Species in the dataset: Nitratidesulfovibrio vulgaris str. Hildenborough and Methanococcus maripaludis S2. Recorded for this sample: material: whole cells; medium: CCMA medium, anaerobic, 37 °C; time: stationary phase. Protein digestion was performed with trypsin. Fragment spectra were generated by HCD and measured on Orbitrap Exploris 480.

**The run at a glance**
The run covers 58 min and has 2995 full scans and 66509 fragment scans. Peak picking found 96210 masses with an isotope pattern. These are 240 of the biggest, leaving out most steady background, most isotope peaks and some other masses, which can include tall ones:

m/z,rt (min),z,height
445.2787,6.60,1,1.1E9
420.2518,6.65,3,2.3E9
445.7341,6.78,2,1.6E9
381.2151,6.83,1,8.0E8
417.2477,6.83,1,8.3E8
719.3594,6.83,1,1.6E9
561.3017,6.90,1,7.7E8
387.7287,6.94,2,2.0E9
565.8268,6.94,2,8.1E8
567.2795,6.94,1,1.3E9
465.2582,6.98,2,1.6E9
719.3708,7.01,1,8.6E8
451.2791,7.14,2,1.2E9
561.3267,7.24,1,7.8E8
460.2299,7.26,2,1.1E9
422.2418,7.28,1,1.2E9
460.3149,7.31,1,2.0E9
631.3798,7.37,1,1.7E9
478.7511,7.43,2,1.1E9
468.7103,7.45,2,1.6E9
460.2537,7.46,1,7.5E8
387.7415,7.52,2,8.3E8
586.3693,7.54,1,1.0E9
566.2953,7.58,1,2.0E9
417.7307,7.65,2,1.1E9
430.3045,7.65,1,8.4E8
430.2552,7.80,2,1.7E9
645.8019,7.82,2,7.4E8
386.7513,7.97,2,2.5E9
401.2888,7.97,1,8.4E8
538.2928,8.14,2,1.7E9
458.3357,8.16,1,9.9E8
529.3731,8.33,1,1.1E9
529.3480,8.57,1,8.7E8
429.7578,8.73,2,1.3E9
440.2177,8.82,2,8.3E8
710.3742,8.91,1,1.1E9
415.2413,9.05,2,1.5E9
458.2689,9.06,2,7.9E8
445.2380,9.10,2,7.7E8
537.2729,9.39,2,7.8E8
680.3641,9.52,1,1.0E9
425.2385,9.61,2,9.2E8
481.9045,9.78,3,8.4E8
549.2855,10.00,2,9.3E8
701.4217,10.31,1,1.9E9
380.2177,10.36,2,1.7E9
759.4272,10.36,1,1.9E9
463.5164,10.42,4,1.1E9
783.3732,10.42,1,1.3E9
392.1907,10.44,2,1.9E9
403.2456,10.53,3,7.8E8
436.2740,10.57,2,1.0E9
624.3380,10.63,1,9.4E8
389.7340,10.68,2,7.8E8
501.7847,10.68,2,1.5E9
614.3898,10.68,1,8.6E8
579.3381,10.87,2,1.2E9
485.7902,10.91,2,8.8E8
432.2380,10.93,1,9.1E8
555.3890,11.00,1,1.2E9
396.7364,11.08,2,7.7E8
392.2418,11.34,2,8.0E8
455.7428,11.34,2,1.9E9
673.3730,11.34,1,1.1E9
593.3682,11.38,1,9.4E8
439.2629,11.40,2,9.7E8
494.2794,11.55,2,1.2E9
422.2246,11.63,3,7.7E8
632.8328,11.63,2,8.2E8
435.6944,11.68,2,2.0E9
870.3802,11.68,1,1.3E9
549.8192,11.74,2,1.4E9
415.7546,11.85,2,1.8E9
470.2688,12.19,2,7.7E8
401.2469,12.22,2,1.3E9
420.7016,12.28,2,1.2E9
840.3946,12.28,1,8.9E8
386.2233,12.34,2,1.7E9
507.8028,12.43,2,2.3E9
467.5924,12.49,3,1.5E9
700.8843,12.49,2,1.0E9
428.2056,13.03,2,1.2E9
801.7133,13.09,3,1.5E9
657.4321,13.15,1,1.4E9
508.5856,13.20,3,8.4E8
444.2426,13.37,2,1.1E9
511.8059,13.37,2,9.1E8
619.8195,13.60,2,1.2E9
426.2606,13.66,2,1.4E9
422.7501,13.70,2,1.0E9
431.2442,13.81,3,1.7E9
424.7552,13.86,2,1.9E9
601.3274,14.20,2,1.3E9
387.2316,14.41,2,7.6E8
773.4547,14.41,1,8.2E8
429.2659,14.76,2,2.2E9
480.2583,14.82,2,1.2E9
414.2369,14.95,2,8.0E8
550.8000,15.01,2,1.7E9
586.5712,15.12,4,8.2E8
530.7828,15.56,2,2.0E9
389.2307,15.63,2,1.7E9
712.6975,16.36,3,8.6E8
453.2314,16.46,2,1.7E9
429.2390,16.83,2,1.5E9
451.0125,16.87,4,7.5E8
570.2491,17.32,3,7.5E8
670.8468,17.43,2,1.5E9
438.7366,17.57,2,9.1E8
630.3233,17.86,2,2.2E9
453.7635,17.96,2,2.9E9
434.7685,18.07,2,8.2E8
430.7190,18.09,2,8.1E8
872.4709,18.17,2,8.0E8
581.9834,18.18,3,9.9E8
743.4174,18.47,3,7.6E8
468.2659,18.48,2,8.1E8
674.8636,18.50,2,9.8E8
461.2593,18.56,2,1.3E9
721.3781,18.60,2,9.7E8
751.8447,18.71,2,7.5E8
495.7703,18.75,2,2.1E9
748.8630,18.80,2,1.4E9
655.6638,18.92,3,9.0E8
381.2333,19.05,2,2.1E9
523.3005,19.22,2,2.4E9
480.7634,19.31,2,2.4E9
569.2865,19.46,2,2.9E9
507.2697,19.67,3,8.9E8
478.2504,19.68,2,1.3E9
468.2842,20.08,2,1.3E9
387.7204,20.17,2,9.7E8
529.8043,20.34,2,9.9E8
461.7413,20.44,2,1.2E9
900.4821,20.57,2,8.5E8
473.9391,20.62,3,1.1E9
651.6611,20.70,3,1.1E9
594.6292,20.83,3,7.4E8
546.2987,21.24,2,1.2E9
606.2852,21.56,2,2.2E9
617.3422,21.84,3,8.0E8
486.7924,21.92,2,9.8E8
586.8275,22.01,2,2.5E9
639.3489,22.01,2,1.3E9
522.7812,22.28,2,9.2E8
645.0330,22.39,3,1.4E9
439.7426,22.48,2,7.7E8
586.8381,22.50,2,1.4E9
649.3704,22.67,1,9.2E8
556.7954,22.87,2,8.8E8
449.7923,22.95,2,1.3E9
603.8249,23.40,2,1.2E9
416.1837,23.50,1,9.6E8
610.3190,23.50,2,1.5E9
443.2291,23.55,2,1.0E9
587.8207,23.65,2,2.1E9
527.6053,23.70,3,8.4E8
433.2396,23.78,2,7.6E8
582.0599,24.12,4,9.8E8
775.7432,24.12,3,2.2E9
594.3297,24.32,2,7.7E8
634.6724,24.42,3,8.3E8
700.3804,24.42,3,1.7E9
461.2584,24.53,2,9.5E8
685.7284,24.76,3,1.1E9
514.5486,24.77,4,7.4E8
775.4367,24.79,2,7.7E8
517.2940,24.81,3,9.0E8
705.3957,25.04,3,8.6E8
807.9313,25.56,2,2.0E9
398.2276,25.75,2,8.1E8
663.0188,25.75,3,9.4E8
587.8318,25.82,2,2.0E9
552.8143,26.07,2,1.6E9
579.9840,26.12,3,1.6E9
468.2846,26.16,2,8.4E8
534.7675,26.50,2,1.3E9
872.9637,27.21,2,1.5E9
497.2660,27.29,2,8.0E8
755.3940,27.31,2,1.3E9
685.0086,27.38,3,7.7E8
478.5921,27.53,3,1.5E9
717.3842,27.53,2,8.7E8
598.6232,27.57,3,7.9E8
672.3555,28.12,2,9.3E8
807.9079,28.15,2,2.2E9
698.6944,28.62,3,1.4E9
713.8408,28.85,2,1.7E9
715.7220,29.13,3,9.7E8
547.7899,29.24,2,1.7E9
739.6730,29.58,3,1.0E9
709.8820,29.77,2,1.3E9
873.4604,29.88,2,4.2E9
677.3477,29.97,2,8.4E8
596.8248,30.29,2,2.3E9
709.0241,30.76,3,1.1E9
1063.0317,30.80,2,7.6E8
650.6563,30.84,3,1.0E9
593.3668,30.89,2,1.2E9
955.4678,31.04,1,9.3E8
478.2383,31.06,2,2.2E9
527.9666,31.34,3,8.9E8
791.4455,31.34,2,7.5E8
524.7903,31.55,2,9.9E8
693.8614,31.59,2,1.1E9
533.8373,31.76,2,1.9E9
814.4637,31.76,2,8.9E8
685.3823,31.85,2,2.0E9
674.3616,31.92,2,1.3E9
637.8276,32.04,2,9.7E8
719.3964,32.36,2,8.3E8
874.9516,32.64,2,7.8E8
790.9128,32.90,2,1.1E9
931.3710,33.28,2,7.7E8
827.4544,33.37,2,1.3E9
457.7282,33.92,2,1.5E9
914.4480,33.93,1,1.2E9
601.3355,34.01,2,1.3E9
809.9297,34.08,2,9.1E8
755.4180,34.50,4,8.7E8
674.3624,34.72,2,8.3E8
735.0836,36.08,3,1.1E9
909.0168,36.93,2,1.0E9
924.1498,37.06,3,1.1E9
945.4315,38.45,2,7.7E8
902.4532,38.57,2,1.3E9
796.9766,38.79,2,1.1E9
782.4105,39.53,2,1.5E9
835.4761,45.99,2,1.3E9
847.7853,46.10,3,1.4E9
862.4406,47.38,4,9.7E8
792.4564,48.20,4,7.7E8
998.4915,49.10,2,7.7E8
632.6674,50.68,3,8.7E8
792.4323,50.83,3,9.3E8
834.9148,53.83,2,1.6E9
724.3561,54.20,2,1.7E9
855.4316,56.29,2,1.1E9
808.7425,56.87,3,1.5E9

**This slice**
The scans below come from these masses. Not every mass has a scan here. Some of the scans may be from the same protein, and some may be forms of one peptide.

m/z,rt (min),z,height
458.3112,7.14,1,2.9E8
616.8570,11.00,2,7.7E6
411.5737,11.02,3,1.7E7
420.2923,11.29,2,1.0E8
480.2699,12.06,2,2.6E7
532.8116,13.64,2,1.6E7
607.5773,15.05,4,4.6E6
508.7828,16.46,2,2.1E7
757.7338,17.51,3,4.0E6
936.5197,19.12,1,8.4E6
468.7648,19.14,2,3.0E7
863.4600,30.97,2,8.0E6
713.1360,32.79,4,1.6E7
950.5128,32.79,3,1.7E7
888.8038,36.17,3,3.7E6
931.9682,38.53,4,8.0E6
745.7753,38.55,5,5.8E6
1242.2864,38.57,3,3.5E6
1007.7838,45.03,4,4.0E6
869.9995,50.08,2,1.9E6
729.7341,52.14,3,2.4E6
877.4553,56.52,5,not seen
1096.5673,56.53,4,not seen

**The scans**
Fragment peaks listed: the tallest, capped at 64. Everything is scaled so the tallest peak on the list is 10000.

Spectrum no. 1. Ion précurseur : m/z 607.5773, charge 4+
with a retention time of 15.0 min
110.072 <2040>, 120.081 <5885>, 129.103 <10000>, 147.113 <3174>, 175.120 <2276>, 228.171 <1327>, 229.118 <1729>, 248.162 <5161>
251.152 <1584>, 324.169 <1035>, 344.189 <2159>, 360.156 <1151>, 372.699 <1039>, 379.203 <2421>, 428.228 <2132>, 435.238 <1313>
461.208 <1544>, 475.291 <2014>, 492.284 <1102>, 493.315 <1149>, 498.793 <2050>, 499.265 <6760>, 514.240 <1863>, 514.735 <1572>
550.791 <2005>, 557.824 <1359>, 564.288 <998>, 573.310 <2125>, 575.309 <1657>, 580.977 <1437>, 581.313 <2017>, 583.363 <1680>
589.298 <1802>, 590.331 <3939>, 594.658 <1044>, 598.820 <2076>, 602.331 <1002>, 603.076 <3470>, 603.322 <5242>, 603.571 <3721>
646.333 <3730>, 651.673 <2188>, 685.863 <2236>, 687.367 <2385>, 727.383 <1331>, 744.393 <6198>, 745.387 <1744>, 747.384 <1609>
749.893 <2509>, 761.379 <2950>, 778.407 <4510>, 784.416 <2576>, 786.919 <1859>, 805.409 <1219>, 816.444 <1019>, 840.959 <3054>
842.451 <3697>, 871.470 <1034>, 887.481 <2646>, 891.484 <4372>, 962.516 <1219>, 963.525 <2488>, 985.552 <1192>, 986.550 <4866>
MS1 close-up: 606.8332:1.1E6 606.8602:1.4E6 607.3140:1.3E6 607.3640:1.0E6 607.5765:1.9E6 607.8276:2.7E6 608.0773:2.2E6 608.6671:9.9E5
Possible peptides:
1) RAAEAFTLERPQQGKGPDVQTK	0.99
Protein: DUF4851 domain-containing protein (DVU_0659, Q72EB9, Nitratidesulfovibrio vulgaris)
Annotation:
129.103  y1-H2O
499.265  b5
744.393  y7
120.081  immonium F
603.322  precursor-NH3++++
248.162  y2
778.407  b14++
891.484  y16++
646.333  b6
603.571  precursor-NH3++++ isotope
842.451  b15++
603.076  precursor-H2O++++
147.113  y1
840.959  y15++
784.416  y14++
749.893  b13++
687.367  y6
685.863  b12++
651.673  b18+++
344.189  y6++
428.228  b4
573.310  b10++
581.313  b16+++ isotope
475.291  y4
550.791  y20++++
747.384  b7
580.977  b16+++
727.383  b20+++
594.658  y16+++
372.699  y7++

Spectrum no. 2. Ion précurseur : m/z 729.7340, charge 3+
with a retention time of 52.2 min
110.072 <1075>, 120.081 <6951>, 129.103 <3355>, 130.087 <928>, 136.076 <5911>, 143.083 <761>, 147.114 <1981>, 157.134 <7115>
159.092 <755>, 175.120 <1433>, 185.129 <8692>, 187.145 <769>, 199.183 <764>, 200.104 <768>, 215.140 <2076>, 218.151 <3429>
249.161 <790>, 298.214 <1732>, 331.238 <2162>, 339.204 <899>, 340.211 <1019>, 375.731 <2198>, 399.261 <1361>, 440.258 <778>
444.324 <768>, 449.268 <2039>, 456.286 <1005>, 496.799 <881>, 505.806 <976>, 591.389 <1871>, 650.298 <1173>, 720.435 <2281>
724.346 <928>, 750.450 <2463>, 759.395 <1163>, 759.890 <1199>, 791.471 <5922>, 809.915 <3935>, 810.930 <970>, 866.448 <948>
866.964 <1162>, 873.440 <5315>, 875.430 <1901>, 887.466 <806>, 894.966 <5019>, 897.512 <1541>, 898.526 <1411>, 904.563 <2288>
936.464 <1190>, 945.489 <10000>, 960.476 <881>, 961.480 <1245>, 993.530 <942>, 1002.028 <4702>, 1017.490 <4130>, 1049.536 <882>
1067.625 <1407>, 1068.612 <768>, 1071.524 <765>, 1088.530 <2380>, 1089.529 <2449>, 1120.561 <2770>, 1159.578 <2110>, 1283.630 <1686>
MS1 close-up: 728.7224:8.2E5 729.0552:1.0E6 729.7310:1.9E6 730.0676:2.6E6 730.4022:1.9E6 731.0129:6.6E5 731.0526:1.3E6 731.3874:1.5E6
Possible peptides: not identified

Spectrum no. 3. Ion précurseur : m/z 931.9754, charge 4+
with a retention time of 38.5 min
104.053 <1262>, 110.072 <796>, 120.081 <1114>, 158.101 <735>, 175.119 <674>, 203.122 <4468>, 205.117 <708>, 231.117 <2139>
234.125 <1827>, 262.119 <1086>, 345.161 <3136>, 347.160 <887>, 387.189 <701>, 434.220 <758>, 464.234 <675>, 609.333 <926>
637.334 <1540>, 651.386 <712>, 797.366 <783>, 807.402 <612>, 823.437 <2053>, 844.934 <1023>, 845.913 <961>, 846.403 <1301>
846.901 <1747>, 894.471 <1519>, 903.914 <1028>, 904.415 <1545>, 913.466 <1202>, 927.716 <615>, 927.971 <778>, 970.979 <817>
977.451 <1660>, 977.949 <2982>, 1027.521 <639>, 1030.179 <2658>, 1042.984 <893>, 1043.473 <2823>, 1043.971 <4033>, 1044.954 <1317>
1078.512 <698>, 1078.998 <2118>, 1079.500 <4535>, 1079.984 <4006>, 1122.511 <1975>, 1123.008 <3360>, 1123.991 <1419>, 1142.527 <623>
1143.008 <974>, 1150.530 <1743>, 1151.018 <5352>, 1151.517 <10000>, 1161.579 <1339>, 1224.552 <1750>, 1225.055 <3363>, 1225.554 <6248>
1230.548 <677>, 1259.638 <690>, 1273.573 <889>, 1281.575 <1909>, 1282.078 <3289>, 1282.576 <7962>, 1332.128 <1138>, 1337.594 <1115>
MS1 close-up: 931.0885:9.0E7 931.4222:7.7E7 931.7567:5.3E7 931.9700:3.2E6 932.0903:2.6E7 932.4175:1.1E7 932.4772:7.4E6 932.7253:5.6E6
Possible peptides:
1) VATFTLPADRDPWASVWHEAAPVQGQAGDTLVYR	0.60
Protein: DUF4851 domain-containing protein (DVU_0659, Q72EB9, Nitratidesulfovibrio vulgaris), if the peptide is right
Annotation:
823.437  y7
894.471  y8
1161.579  b21++
120.081  immonium F
110.072  immonium H
927.971  precursor-NH3++++ isotope
651.386  y5
1259.638  b23++
175.119  y1
927.716  precursor-NH3++++

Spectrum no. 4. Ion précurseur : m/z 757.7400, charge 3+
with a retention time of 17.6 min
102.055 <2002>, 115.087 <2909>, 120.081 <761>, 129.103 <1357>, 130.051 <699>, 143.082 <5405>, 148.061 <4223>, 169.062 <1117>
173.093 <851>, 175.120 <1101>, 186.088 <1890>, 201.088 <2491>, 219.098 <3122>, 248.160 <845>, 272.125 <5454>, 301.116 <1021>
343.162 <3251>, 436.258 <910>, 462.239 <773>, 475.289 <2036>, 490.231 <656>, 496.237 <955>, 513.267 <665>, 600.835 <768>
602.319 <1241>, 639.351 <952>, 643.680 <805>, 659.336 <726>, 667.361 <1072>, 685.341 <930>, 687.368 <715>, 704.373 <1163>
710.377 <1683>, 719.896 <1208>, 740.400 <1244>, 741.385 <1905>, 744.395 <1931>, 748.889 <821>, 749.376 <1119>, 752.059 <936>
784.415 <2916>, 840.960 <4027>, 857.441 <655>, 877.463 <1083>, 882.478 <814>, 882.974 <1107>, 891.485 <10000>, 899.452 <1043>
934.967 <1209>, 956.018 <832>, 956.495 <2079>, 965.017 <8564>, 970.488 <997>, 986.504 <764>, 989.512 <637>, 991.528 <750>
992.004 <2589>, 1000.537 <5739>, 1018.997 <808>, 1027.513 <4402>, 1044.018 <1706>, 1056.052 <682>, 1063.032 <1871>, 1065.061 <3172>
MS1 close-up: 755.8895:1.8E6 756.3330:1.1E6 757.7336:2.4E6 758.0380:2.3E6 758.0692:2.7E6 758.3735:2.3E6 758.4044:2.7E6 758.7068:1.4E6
Relative to scan 1, the neutral mass is about 156.08 Da lighter. Recurring here: scan 1's y2, y4, y6, y7, y14++, y15++ and y16++.
Possible peptides:
1) AAEAFTLERPQQGKGPDVQTK	0.90
Protein: DUF4851 domain-containing protein (DVU_0659, Q72EB9, Nitratidesulfovibrio vulgaris)
Annotation:
891.485  y16++
965.017  y17++
1000.537  y18++
272.125  b3
143.082  b2
840.960  y15++
343.162  b4
1065.061  y19++
784.415  y14++
115.087  a2
201.088  int. AE
956.495  y17-NH3++
475.289  y4
102.055  immonium E
744.395  y7
186.088  int. QG
1063.032  b20++
710.377  y19+++
129.103  y1-H2O
719.896  y13++
704.373  b7
882.974  y16-NH3++
667.361  y18+++
752.059  precursor-NH3+++
173.093  int. AE-CO
248.160  y2
956.018  y17-H2O++
882.478  y16-H2O++
462.239  a5
120.081  immonium F
991.528  y18-H2O++
687.368  y6
1056.052  y19-H2O++
490.231  b5
989.512  b9

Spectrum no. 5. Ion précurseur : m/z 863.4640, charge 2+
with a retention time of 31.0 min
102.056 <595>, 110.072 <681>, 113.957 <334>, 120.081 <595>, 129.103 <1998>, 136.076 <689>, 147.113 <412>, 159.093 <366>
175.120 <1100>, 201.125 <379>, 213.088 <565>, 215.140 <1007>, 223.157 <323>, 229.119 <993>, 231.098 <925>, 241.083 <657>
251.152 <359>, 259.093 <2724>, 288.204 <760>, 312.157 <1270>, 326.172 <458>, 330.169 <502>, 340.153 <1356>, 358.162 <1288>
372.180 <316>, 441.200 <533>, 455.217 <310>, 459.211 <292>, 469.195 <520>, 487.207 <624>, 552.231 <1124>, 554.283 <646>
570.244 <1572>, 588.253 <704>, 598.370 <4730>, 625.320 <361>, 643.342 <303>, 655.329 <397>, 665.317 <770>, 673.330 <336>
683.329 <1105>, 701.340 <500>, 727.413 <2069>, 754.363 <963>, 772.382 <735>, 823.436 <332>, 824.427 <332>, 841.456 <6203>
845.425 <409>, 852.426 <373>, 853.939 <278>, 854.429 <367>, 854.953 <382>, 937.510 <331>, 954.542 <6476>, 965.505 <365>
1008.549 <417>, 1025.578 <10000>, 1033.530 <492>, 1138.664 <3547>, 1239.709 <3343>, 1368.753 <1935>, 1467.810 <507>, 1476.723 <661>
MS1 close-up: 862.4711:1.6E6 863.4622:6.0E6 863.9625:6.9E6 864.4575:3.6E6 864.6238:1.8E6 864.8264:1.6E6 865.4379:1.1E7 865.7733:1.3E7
Possible peptides:
1) EEVETLALNEPNVLR	0.99
Protein: Leucine--tRNA ligase (leuS, Q72CT7, Nitratidesulfovibrio vulgaris)
Annotation:
1025.578  y9
954.542  y8
841.456  y7
598.370  y5
1138.664  y10
1239.709  y11
259.093  b2
727.413  y6
1368.753  y12
570.244  b5-H2O
340.153  b3-H2O
358.162  b3
683.329  b6-H2O
175.120  y1
215.140  int. TL
229.119  int. EV
754.363  b7-H2O
231.098  a2
288.204  y2
772.382  b7
588.253  b5
241.083  b2-H2O
487.207  b4
102.056  a1
469.195  b4-H2O
1467.810  y13
330.169  a3
701.340  b6
1008.549  y9-NH3
854.953  precursor-NH3++
201.125  int. EV-CO
824.427  y7-NH3
937.510  y8-NH3
459.211  a4

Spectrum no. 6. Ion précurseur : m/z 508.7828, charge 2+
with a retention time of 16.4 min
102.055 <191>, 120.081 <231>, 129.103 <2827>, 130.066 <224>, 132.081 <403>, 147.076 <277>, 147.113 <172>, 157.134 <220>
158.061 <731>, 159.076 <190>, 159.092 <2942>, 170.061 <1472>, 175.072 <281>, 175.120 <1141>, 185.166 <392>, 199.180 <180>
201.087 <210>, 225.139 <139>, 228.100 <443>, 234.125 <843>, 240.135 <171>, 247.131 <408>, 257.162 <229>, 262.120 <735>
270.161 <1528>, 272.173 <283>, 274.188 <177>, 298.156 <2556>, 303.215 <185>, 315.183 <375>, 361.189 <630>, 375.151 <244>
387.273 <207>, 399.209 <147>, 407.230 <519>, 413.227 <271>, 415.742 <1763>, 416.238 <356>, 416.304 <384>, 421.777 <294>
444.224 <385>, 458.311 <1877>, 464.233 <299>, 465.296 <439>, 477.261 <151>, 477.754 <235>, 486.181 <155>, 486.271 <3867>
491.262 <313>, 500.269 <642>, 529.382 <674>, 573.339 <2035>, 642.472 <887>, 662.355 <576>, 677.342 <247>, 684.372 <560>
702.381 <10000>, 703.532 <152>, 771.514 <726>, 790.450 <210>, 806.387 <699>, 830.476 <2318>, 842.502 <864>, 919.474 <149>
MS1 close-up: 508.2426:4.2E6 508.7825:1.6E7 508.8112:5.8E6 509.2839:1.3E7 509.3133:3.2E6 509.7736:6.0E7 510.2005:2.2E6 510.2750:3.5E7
Possible peptides:
1) WKEDALVR	0.99
Protein: Leucine--tRNA ligase (leuS, Q72CT7, Nitratidesulfovibrio vulgaris)
Annotation:
702.381  y6
159.092  immonium W
298.156  b2-NH3
830.476  y7
573.339  y5
458.311  y4
415.742  y7++
175.120  y1
500.269  precursor-NH3++
684.372  y6-H2O
407.230  y7-NH3++
444.224  b3
315.183  b2
257.162  y2-NH3
387.273  y3
102.055  immonium E
274.188  y2
Probable second peptide in the scan: SSAELLLKR [z=2] - b2 175.072, y2 303.215, b4 375.151, y4 529.382, y5 642.472, y6 771.514, b8 842.502

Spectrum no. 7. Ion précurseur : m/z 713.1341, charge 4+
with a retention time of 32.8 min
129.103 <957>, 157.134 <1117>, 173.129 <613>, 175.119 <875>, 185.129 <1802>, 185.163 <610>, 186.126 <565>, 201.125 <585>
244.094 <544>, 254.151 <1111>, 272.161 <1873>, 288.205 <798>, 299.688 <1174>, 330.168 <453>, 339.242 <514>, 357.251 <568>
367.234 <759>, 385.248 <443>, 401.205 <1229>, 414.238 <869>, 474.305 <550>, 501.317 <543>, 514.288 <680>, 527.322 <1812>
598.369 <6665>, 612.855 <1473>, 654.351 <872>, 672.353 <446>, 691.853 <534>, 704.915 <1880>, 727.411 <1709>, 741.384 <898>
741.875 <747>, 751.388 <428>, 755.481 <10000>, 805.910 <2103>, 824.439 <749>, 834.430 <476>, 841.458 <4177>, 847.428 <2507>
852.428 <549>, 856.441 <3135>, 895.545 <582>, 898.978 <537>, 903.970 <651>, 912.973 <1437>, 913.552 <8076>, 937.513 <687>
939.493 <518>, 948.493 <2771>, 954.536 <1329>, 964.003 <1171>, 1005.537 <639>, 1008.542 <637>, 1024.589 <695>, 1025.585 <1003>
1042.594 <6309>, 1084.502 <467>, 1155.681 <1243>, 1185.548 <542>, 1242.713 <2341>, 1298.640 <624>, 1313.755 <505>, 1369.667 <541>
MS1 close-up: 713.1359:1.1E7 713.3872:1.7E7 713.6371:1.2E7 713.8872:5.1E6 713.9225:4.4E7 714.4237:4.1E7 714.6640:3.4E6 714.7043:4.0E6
Relative to scan 5, the neutral mass is about 1123.59 Da heavier. Shared peaks include scan 5's y1, y2, y5, y6, y7, y8 and y9.
Possible peptides:
1) GKLDIPADASREEVETLALNEPNVLR	0.99
Protein: Leucine--tRNA ligase (leuS, Q72CT7, Nitratidesulfovibrio vulgaris)
Annotation:
598.369  y5
841.458  y7
856.441  b16++
948.493  b18++
847.428  b16-H2O++
805.910  b15++
527.322  b5
727.411  y6
912.973  b17++
954.536  y8
299.688  y5++
1025.585  y9
741.384  b14++
175.119  y1
414.238  b4
288.205  y2
824.439  y7-NH3
937.513  y8-NH3
903.970  b17-H2O++
1008.542  y9-NH3
186.126  b2
244.094  int. NE
501.317  y4
691.853  b13++
939.493  b18-H2O++
330.168  int. VET
751.388  b21+++
Probable second peptide in the scan: IASLEGTPALSVLR [z=2] - b2 185.129, b3 272.161, b4 385.248, y4 474.305, b5 514.288, y7 755.481, y9 913.552, y10 1042.594, y11 1155.681, y12 1242.713, y13 1313.755

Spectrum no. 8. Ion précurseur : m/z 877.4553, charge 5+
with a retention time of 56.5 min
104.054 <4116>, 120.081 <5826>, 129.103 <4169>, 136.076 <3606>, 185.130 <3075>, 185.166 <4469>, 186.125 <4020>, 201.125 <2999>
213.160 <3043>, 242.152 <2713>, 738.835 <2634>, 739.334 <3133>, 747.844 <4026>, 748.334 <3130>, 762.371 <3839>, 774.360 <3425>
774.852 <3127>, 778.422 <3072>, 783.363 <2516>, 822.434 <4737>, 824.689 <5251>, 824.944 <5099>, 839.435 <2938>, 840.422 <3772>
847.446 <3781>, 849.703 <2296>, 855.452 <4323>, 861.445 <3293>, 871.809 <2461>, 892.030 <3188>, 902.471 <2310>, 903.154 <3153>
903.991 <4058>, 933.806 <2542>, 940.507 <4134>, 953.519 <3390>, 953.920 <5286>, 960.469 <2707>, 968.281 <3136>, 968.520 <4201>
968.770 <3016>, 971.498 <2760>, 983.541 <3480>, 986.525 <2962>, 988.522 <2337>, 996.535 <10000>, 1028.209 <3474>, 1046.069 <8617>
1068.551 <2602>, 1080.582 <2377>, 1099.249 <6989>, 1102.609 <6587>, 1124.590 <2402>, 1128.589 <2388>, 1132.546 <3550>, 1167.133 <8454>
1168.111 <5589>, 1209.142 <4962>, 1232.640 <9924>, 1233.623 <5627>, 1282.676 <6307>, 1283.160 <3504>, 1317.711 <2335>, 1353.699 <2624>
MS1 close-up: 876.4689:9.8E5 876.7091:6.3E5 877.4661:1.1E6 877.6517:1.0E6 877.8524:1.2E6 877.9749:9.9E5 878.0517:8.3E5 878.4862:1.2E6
Possible peptides:
1) AGDDLNDRFQFNTAIAAVMELVNALYLAKDELVADESGRK	0.90
Protein: Leucine--tRNA ligase (leuS, Q72CT7, Nitratidesulfovibrio vulgaris)
Annotation:
996.535  y18++
1232.640  y22++
1046.069  y19++
1167.133  y21++
1102.609  y20++
120.081  immonium F
129.103  y1-H2O
104.054  immonium M
903.991  y16++
747.844  b13++
762.371  y7
847.446  y15++
136.076  immonium Y
774.360  b14-H2O++
861.445  y8
739.334  b13-NH3++
774.852  b14-NH3++
778.422  y21+++
242.152  int. AAV
960.469  b18++
738.835  b13-H2O++
783.363  b14++
1317.711  y24++
902.471  y25+++

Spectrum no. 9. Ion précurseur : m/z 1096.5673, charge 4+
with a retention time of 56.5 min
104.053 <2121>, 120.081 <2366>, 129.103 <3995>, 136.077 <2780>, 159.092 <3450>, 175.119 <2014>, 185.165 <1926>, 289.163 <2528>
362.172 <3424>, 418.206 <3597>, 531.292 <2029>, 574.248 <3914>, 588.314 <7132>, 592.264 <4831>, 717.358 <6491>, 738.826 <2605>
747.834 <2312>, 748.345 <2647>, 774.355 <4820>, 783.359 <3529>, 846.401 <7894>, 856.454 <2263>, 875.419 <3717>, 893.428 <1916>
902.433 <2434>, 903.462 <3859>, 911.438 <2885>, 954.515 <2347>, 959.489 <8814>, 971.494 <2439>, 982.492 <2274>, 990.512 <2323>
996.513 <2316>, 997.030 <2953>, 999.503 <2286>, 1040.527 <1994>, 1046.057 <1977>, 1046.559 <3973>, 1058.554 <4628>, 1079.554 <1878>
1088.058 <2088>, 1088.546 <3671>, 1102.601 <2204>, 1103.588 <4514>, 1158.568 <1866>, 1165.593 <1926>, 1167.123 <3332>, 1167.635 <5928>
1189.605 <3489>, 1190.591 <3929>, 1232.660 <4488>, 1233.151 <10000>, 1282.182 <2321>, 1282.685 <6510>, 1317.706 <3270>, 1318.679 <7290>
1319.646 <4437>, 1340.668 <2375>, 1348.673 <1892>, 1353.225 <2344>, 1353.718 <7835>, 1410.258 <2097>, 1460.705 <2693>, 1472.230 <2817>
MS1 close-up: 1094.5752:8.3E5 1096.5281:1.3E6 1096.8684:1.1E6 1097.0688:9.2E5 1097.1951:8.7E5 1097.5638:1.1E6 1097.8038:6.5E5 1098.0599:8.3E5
The same neutral mass as scan 8, at another charge and at about the same time. Recurring here: that scan's b13++, b14++, y18++, y19++, y20++, y21++, y22++ and y24++.
Possible peptides:
1) AGDDLNDRFQFNTAIAAVMELVNALYLAKDELVADESGRK	0.90
Protein: Leucine--tRNA ligase (leuS, Q72CT7, Nitratidesulfovibrio vulgaris)
Annotation:
1233.151  y22++ isotope
1282.685  y23++ isotope
1167.635  y21++ isotope
774.355  b14-H2O++
1103.588  y10
1232.660  y22++
129.103  y1-H2O
1046.559  y19++ isotope
875.419  b16++
783.359  b14++
1167.123  y21++
1317.706  y24++
136.077  immonium Y
738.826  b13-H2O++
902.433  b17-NH3++
120.081  immonium F
1353.225  y25++
1282.182  y23++
996.513  y18++
747.834  b13++
1102.601  y20++
104.053  immonium M
1046.057  y19++

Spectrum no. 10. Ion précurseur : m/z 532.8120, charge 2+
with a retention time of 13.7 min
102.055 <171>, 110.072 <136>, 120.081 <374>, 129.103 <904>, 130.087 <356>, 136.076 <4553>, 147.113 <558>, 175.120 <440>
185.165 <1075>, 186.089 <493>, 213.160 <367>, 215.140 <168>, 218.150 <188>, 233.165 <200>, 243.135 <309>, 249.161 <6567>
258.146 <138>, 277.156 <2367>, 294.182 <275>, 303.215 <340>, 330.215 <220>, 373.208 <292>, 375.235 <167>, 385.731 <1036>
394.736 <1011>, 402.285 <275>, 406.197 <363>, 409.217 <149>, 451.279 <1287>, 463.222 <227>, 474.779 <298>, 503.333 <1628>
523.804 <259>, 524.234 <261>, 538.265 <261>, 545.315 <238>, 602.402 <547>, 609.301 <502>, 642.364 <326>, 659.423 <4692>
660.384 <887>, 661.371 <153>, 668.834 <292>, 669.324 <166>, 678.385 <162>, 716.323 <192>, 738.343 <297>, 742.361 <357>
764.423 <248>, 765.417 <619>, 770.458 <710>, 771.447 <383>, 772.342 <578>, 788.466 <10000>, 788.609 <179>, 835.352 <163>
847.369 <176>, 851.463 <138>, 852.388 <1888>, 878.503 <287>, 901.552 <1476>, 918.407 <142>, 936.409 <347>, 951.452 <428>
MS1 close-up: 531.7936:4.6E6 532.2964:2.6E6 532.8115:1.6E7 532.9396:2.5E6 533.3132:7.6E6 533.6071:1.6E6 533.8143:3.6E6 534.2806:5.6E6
Possible peptides:
1) YLEGVTVRK	0.99
Protein: Leucine--tRNA ligase (leuS, Q72CT7, Nitratidesulfovibrio vulgaris)
Annotation:
788.466  y7
249.161  a2
659.423  y6
136.076  immonium Y
277.156  b2
503.333  y4
901.552  y8
451.279  y8++
385.731  y7-H2O++
394.736  y7++
129.103  y1-H2O
770.458  y7-H2O
147.113  y1
602.402  y5
406.197  b3
130.087  y1-NH3
303.215  y2
243.135  int. LE
402.285  y3
523.804  precursor-H2O++
463.222  b4
330.215  y6++
102.055  immonium E
215.140  int. LE-CO
258.146  int. GVT

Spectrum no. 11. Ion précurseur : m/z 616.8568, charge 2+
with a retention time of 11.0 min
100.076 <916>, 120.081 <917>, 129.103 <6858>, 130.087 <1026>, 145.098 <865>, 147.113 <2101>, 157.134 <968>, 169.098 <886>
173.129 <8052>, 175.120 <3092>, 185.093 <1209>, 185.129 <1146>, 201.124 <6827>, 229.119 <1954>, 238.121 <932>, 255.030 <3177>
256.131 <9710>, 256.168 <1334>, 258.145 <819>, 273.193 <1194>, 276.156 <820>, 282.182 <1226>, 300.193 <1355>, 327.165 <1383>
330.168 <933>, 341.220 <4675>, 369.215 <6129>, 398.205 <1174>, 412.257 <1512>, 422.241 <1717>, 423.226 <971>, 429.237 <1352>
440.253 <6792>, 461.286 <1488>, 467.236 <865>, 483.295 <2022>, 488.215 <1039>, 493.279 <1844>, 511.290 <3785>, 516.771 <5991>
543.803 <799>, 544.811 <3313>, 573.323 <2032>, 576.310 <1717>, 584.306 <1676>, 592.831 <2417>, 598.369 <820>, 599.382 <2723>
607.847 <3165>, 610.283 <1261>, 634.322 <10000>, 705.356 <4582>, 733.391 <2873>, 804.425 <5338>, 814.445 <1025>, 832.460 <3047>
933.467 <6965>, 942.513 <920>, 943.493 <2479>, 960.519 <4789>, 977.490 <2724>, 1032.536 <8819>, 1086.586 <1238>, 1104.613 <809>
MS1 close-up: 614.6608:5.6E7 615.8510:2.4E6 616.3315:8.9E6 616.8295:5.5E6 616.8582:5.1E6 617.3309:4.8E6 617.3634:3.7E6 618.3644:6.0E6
Possible peptides:
1) LSVTPVRGFEK	0.85
Protein: Coenzyme F420 hydrogenase subunit alpha (frcA, Q6LZ09, Methanococcus maripaludis)
Annotation:
173.129  a2
129.103  y1-H2O
201.124  b2
607.847  precursor-H2O++
147.113  y1
300.193  b3
282.182  b3-H2O
130.087  y1-NH3
423.226  y3
120.081  immonium F
276.156  y2
258.145  y2-H2O
543.803  b10++

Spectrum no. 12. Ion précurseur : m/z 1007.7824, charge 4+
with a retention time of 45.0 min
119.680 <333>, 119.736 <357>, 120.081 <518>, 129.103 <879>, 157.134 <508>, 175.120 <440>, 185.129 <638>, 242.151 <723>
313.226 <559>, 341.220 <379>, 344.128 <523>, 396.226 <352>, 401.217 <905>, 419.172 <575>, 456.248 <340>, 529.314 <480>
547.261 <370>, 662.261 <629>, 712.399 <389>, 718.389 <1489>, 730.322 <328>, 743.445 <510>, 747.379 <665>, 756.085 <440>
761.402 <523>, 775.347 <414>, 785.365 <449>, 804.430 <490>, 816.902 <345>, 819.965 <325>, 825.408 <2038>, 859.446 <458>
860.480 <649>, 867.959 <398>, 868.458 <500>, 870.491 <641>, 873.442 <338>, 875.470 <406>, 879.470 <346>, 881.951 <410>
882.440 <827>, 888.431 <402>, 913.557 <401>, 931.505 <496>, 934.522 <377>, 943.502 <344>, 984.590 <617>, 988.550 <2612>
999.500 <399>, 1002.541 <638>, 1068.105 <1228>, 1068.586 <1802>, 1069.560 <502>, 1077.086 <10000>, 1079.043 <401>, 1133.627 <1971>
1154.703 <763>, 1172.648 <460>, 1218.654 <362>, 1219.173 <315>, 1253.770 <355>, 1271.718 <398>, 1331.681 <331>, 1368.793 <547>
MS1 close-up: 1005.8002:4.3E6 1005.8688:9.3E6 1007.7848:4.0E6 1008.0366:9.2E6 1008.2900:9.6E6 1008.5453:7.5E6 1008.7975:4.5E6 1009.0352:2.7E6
Possible peptides: no confident match

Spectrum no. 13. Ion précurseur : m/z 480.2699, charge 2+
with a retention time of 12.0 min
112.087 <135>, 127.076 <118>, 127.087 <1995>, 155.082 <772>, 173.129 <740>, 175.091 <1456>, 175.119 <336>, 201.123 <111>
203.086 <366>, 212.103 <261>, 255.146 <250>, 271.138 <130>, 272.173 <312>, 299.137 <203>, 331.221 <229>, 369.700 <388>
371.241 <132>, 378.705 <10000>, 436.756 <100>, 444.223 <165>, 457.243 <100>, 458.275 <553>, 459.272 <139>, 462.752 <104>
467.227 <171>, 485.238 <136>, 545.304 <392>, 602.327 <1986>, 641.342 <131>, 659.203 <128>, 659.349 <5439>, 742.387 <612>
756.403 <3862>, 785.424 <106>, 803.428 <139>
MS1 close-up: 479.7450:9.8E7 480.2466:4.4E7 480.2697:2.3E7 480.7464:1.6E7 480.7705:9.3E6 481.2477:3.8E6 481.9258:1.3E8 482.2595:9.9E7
Possible peptides:
1) SLGELERR	0.90
Protein: DUF4851 domain-containing protein (DVU_0659, Q72EB9, Nitratidesulfovibrio vulgaris)
Annotation:
173.129  a2
742.387  y6-NH3
175.119  y1
331.221  y2
112.087  immonium R-NH3
201.123  b2
785.424  b7
436.756  y7++
Probable second peptide in the scan: AMPGGSSVPR [z=2] - b2 203.086, y2 272.173, y3 371.241, y4 458.275, y5 545.304, y6 602.327, y7 659.349, y8 756.403

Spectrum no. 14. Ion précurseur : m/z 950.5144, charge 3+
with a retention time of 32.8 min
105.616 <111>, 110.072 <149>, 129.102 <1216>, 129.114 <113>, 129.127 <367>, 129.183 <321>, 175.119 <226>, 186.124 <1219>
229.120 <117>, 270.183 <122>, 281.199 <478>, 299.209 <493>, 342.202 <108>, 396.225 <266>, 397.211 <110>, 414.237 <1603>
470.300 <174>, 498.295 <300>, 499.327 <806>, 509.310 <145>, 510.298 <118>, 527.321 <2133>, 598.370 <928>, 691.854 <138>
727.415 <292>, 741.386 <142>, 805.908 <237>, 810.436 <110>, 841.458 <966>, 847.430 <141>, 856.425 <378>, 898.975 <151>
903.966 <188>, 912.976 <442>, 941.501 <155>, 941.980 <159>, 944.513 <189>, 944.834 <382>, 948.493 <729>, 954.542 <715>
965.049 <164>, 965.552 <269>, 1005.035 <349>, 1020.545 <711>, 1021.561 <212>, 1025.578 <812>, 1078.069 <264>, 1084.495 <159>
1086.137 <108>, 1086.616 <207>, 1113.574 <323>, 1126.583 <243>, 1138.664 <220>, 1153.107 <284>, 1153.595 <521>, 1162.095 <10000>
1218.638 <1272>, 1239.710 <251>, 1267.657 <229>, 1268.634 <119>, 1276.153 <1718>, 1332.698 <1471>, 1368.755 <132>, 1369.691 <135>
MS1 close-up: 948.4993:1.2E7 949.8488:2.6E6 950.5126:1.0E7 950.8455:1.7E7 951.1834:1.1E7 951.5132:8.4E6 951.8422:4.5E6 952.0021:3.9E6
Same neutral mass as scan 7, in a different charge state and at about the same time. Shared peaks include that scan's b17++, b18++, y1, y5, y6, y7, y8 and y9.
Possible peptides:
1) GKLDIPADASREEVETLALNEPNVLR	0.99
Protein: Leucine--tRNA ligase (leuS, Q72CT7, Nitratidesulfovibrio vulgaris)
Annotation:
1162.095  y21++
527.321  b5
1276.153  y23++
414.237  b4
1332.698  y24++
1218.638  y22++
186.124  b2
841.458  y7
598.370  y5
1025.578  y9
499.327  a5
948.493  b18++
954.542  y8
1020.545  y18++
1153.595  y21-NH3++
299.209  b3
281.199  b3-H2O
912.976  b17++
944.834  precursor-NH3+++
856.425  b16++
1005.035  b19++
1113.574  y20++
727.415  y6
1153.107  y21-H2O++
396.225  b4-H2O
1078.069  y19++
1239.710  y11
1126.583  b21++
805.908  b15++
1267.657  y23-NH3++
175.119  y1
1138.664  y10
944.513  precursor-H2O+++
903.966  b17-H2O++
470.300  int. KLDI
941.501  y16++
509.310  b5-H2O
741.386  b14++
847.430  b16-H2O++
691.854  b13++
1368.755  y12
510.298  b5-NH3
229.120  int. LD
129.114  immonium R
810.436  b8
397.211  b4-NH3
342.202  int. LDI

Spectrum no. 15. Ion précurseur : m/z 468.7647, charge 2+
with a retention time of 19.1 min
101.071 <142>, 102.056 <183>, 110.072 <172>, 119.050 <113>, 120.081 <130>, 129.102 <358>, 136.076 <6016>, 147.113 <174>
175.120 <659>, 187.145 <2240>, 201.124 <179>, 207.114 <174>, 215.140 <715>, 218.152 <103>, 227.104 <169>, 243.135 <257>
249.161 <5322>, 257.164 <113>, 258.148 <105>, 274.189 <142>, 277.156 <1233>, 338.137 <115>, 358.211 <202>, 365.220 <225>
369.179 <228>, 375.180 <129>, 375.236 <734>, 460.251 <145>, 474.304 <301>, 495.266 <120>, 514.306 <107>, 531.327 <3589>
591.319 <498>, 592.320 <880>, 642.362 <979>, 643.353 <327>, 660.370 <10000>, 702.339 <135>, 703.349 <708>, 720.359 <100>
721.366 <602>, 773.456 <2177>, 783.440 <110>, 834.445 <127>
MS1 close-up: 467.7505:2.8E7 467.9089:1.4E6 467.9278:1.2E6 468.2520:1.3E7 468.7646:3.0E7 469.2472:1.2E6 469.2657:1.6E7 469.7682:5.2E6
Relative to scan 10, the neutral mass is about 128.09 Da lighter. The peaks in common include scan 10's b2. Moved by the same mass: scan 10's y2 to 175.120 (y1 here), y3 to 274.189 (y2 here), y4 to 375.236 (y3 here), y5 to 474.304 (y4 here), y6 to 531.327 (y5 here).
Possible peptides:
1) YLEGVTVR	0.99
Protein: Leucine--tRNA ligase (leuS, Q72CT7, Nitratidesulfovibrio vulgaris)
Annotation:
660.370  y6
136.076  immonium Y
249.161  a2
531.327  y5
773.456  y7
277.156  b2
642.362  y6-H2O
375.236  y3
215.140  int. LE-CO
175.120  y1
474.304  y4
243.135  int. LE
358.211  y3-NH3
102.056  immonium E
201.124  int. VT
460.251  precursor-NH3++
274.189  y2
257.164  y2-NH3
514.306  y5-NH3
258.148  int. GVT

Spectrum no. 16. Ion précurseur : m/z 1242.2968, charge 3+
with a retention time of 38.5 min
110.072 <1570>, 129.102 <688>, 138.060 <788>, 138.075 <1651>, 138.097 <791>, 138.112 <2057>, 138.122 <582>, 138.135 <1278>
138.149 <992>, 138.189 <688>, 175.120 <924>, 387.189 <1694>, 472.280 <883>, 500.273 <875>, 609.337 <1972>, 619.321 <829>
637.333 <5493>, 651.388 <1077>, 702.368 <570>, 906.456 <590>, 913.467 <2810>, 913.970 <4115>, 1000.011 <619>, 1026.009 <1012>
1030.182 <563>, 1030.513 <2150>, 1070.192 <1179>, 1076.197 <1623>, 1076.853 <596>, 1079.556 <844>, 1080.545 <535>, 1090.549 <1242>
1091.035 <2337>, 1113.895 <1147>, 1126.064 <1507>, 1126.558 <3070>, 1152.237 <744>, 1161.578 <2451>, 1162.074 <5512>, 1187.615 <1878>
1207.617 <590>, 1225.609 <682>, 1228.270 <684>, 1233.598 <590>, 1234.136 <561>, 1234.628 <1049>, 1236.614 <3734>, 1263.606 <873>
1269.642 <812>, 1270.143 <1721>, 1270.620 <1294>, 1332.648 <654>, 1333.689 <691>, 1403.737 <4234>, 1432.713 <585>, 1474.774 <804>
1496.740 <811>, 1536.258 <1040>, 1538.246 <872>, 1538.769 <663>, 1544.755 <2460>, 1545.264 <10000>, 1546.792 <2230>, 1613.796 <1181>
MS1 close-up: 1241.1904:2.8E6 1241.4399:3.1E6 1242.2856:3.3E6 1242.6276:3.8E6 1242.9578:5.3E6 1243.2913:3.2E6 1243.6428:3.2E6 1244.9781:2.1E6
Possible peptides:
1) VATFTLPADRDPWASVWHEAAPVQGQAGDTLVYR	0.90
Protein: DUF4851 domain-containing protein (DVU_0659, Q72EB9, Nitratidesulfovibrio vulgaris)
Annotation:
1162.074  b21++ isotope
1403.737  y13
1236.614  precursor-NH3+++
1126.558  b20++ isotope
1161.578  b21++
1187.615  b11
1270.143  y23++ isotope
387.189  int. GDTL
110.072  immonium H
1126.064  b20++
1090.549  b19++
651.388  y5
1026.009  b18++
175.120  y1
1538.246  y28-NH3++
1079.556  y10
1269.642  y23++
1474.774  y14
1207.617  y11
906.456  y17++
702.368  y13++

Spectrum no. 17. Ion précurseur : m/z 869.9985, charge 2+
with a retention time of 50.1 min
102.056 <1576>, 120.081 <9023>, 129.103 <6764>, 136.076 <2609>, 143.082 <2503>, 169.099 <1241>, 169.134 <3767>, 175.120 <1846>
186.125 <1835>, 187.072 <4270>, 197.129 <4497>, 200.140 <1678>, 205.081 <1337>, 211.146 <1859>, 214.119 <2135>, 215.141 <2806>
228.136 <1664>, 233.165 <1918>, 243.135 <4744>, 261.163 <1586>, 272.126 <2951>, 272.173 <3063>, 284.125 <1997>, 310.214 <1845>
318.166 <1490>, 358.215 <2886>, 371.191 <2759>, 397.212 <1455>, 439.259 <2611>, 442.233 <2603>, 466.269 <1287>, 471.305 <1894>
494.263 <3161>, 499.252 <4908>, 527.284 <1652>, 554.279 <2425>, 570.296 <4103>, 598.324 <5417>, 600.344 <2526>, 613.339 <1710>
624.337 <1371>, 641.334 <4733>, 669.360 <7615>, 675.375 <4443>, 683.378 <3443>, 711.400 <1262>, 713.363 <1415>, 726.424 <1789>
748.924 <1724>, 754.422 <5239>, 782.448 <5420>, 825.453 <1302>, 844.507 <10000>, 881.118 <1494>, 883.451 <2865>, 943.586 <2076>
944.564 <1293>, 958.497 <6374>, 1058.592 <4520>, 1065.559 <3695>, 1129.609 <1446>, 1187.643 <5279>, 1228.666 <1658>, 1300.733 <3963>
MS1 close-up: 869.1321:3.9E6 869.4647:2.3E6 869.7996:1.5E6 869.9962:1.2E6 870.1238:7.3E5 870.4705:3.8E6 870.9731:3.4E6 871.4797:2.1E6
Possible peptides:
1) ELPVIEDVPALVAFAR	0.90
Protein: DUF4851 domain-containing protein (DVU_0659, Q72EB9, Nitratidesulfovibrio vulgaris)
Annotation:
844.507  y8
120.081  immonium F
1187.643  y11
243.135  b2
1058.592  y10
1300.733  y12
215.141  a2
439.259  b4
943.586  y9
175.120  y1
310.214  int. LPV
748.924  y14++
102.056  a1

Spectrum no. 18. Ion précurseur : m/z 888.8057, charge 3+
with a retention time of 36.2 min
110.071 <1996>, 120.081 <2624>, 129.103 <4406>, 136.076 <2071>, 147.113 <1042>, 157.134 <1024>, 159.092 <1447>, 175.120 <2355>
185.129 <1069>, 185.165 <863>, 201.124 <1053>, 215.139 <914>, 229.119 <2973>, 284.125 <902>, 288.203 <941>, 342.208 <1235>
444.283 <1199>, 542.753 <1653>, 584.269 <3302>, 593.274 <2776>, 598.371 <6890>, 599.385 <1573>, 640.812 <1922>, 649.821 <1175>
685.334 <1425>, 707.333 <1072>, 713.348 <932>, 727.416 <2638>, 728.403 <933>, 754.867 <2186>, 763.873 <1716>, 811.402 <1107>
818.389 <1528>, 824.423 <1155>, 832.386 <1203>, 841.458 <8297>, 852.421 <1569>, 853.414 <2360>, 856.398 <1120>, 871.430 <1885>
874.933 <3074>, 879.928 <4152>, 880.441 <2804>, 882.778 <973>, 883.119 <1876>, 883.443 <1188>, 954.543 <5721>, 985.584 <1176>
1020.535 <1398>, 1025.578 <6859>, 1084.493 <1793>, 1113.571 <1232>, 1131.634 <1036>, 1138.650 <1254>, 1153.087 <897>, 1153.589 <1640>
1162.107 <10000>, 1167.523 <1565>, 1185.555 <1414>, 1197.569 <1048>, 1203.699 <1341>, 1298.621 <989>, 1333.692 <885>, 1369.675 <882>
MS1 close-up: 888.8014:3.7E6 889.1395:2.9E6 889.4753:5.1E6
Relative to scan 7, this peptide measures about 185.11 Da lighter. The peaks in common include scan 7's y1, y2, y5, y6, y7, y8 and y9. Shifted by that mass, divided by the ion's charge: that scan's b4 to 229.119 (b2 here), b5 to 342.208 (b3 here), b15++ to 713.348 (b13++ here), b16++ to 763.873 (b14++ here).
Possible peptides:
1) LDIPADASREEVETLALNEPNVLR	0.99
Protein: Leucine--tRNA ligase (leuS, Q72CT7, Nitratidesulfovibrio vulgaris)
Annotation:
1162.107  y21++
841.458  y7
598.371  y5
1025.578  y9
954.543  y8
229.119  b2
727.416  y6
175.120  y1
754.867  b14-H2O++
883.119  precursor-NH3+++
763.873  b14++
1153.589  y21-NH3++
1020.535  y18++
1138.650  y10
342.208  b3
1113.571  y20++
824.423  y7-NH3
811.402  b15-H2O++
185.129  int. LA
201.124  a2
1197.569  b11
157.134  int. LA-CO
288.203  y2
713.348  b13++
215.139  int. TL
284.125  int. PAD
1153.087  y21-H2O++

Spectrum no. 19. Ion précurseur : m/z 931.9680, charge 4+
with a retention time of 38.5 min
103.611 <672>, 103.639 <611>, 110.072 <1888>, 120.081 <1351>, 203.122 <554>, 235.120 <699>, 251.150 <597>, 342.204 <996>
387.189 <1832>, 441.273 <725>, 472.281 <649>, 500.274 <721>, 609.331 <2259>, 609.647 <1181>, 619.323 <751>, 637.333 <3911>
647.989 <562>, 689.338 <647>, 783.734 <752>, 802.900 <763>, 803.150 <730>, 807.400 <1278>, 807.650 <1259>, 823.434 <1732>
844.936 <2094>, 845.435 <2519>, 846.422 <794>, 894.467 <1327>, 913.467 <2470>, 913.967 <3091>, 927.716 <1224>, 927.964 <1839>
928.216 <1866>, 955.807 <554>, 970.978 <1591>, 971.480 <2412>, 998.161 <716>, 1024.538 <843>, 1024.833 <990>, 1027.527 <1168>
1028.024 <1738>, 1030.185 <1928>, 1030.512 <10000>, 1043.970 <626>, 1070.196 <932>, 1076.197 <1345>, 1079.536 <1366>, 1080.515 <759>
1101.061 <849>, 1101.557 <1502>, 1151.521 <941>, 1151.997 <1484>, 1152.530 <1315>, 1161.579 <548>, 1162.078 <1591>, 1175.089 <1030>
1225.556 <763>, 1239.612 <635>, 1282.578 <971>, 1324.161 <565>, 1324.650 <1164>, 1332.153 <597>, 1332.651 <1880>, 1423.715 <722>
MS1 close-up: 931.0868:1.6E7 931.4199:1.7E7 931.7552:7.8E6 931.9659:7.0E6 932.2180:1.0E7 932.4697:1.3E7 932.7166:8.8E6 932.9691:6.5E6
Possible peptides:
1) VATFTLPADRDPWASVWHEAAPVQGQAGDTLVYR	0.60
Protein: DUF4851 domain-containing protein (DVU_0659, Q72EB9, Nitratidesulfovibrio vulgaris), if the peptide is right
Annotation:
110.072  immonium H
928.216  precursor-NH3++++ 2nd isotope
927.964  precursor-NH3++++ isotope
823.434  y7
1079.536  y10
120.081  immonium F
894.467  y8
927.716  precursor-NH3++++
1161.579  b21++

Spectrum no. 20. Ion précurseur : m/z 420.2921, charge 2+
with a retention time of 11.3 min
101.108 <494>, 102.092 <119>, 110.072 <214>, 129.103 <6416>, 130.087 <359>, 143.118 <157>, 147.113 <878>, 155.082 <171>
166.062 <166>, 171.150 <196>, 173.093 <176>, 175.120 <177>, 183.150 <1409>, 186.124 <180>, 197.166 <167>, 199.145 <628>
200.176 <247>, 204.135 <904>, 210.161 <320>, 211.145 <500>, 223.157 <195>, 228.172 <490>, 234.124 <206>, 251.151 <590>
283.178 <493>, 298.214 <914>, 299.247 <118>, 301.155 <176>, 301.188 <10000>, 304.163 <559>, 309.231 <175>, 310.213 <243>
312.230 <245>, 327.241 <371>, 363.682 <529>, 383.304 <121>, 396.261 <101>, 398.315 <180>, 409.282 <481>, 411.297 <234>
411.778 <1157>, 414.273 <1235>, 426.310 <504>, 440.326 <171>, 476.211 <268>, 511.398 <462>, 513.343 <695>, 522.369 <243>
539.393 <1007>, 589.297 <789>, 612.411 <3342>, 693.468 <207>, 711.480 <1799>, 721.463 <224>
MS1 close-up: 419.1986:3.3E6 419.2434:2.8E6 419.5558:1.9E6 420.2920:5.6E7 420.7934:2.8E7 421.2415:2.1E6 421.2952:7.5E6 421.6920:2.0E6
Possible peptides:
1) KVVVIPGK	0.99
Protein: Leucine--tRNA ligase (leuS, Q72CT7, Nitratidesulfovibrio vulgaris)
Annotation:
301.188  y3
129.103  y1-H2O
612.411  y6
711.480  y7
414.273  y4
411.778  precursor-NH3++
539.393  b5
298.214  int. VVV
204.135  y2
147.113  y1
513.343  y5
199.145  int. VV
426.310  b4
211.145  b2-NH3
101.108  a1
283.178  y3-H2O
228.172  b2
409.282  b4-NH3
511.398  a5
327.241  b3
130.087  y1-NH3
210.161  b2-H2O
200.176  a2
312.230  int. VVI
310.213  b3-NH3
522.369  b5-NH3
411.297  int. VVVI
693.468  b7
171.150  int. VV-CO
186.124  y2-H2O
398.315  a4
309.231  b3-H2O
155.082  int. PG
299.247  a3
396.261  y4-H2O

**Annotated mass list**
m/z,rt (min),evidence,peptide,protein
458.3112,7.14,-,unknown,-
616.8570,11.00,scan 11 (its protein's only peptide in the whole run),LSVTPVRGFEK,frcA (rests on one peptide)
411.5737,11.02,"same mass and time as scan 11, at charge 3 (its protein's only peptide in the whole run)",LSVTPVRGFEK,frcA (rests on one peptide)
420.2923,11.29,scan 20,KVVVIPGK,leuS
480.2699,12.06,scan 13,SLGELERR,DUF4851 domain-containing protein (Q72EB9)
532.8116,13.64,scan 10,YLEGVTVRK,leuS
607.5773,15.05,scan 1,RAAEAFTLERPQQGKGPDVQTK,DUF4851 domain-containing protein (Q72EB9)
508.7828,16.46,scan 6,WKEDALVR,leuS
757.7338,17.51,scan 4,AAEAFTLERPQQGKGPDVQTK,DUF4851 domain-containing protein (Q72EB9)
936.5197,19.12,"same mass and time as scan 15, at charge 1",YLEGVTVR,leuS
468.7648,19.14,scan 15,YLEGVTVR,leuS
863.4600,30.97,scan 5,EEVETLALNEPNVLR,leuS
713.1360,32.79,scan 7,GKLDIPADASREEVETLALNEPNVLR,leuS
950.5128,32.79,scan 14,GKLDIPADASREEVETLALNEPNVLR,leuS
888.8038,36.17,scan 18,LDIPADASREEVETLALNEPNVLR,leuS
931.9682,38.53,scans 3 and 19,VATFTLPADRDPWASVWHEAAPVQGQAGDTLVYR (uncertain),"DUF4851 domain-containing protein (Q72EB9), if the peptide is right"
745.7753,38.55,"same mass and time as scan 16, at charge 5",VATFTLPADRDPWASVWHEAAPVQGQAGDTLVYR,DUF4851 domain-containing protein (Q72EB9)
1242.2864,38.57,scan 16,VATFTLPADRDPWASVWHEAAPVQGQAGDTLVYR,DUF4851 domain-containing protein (Q72EB9)
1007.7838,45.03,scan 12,unknown,-
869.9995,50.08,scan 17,ELPVIEDVPALVAFAR,DUF4851 domain-containing protein (Q72EB9)
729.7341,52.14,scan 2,unknown,-
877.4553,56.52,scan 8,AGDDLNDRFQFNTAIAAVMELVNALYLAKDELVADESGRK,leuS
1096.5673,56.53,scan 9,AGDDLNDRFQFNTAIAAVMELVNALYLAKDELVADESGRK,leuS

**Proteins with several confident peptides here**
- Scans 1, 4, 13, 16 and 17: 5 peptides of DUF4851 domain-containing protein (DVU_0659, Q72EB9, Nitratidesulfovibrio vulgaris). These scans cover residues 132-165, 191-228 and 244-251 of its 256 residues. Scans 3 and 19 may belong here too.
- Scans 5, 6, 7, 8, 9, 10, 14, 15, 18 and 20: 8 peptides of Leucine--tRNA ligase (leuS, Q72CT7, Nitratidesulfovibrio vulgaris). These scans cover residues 678-717, 759-766 and 781-822 of its 829 residues.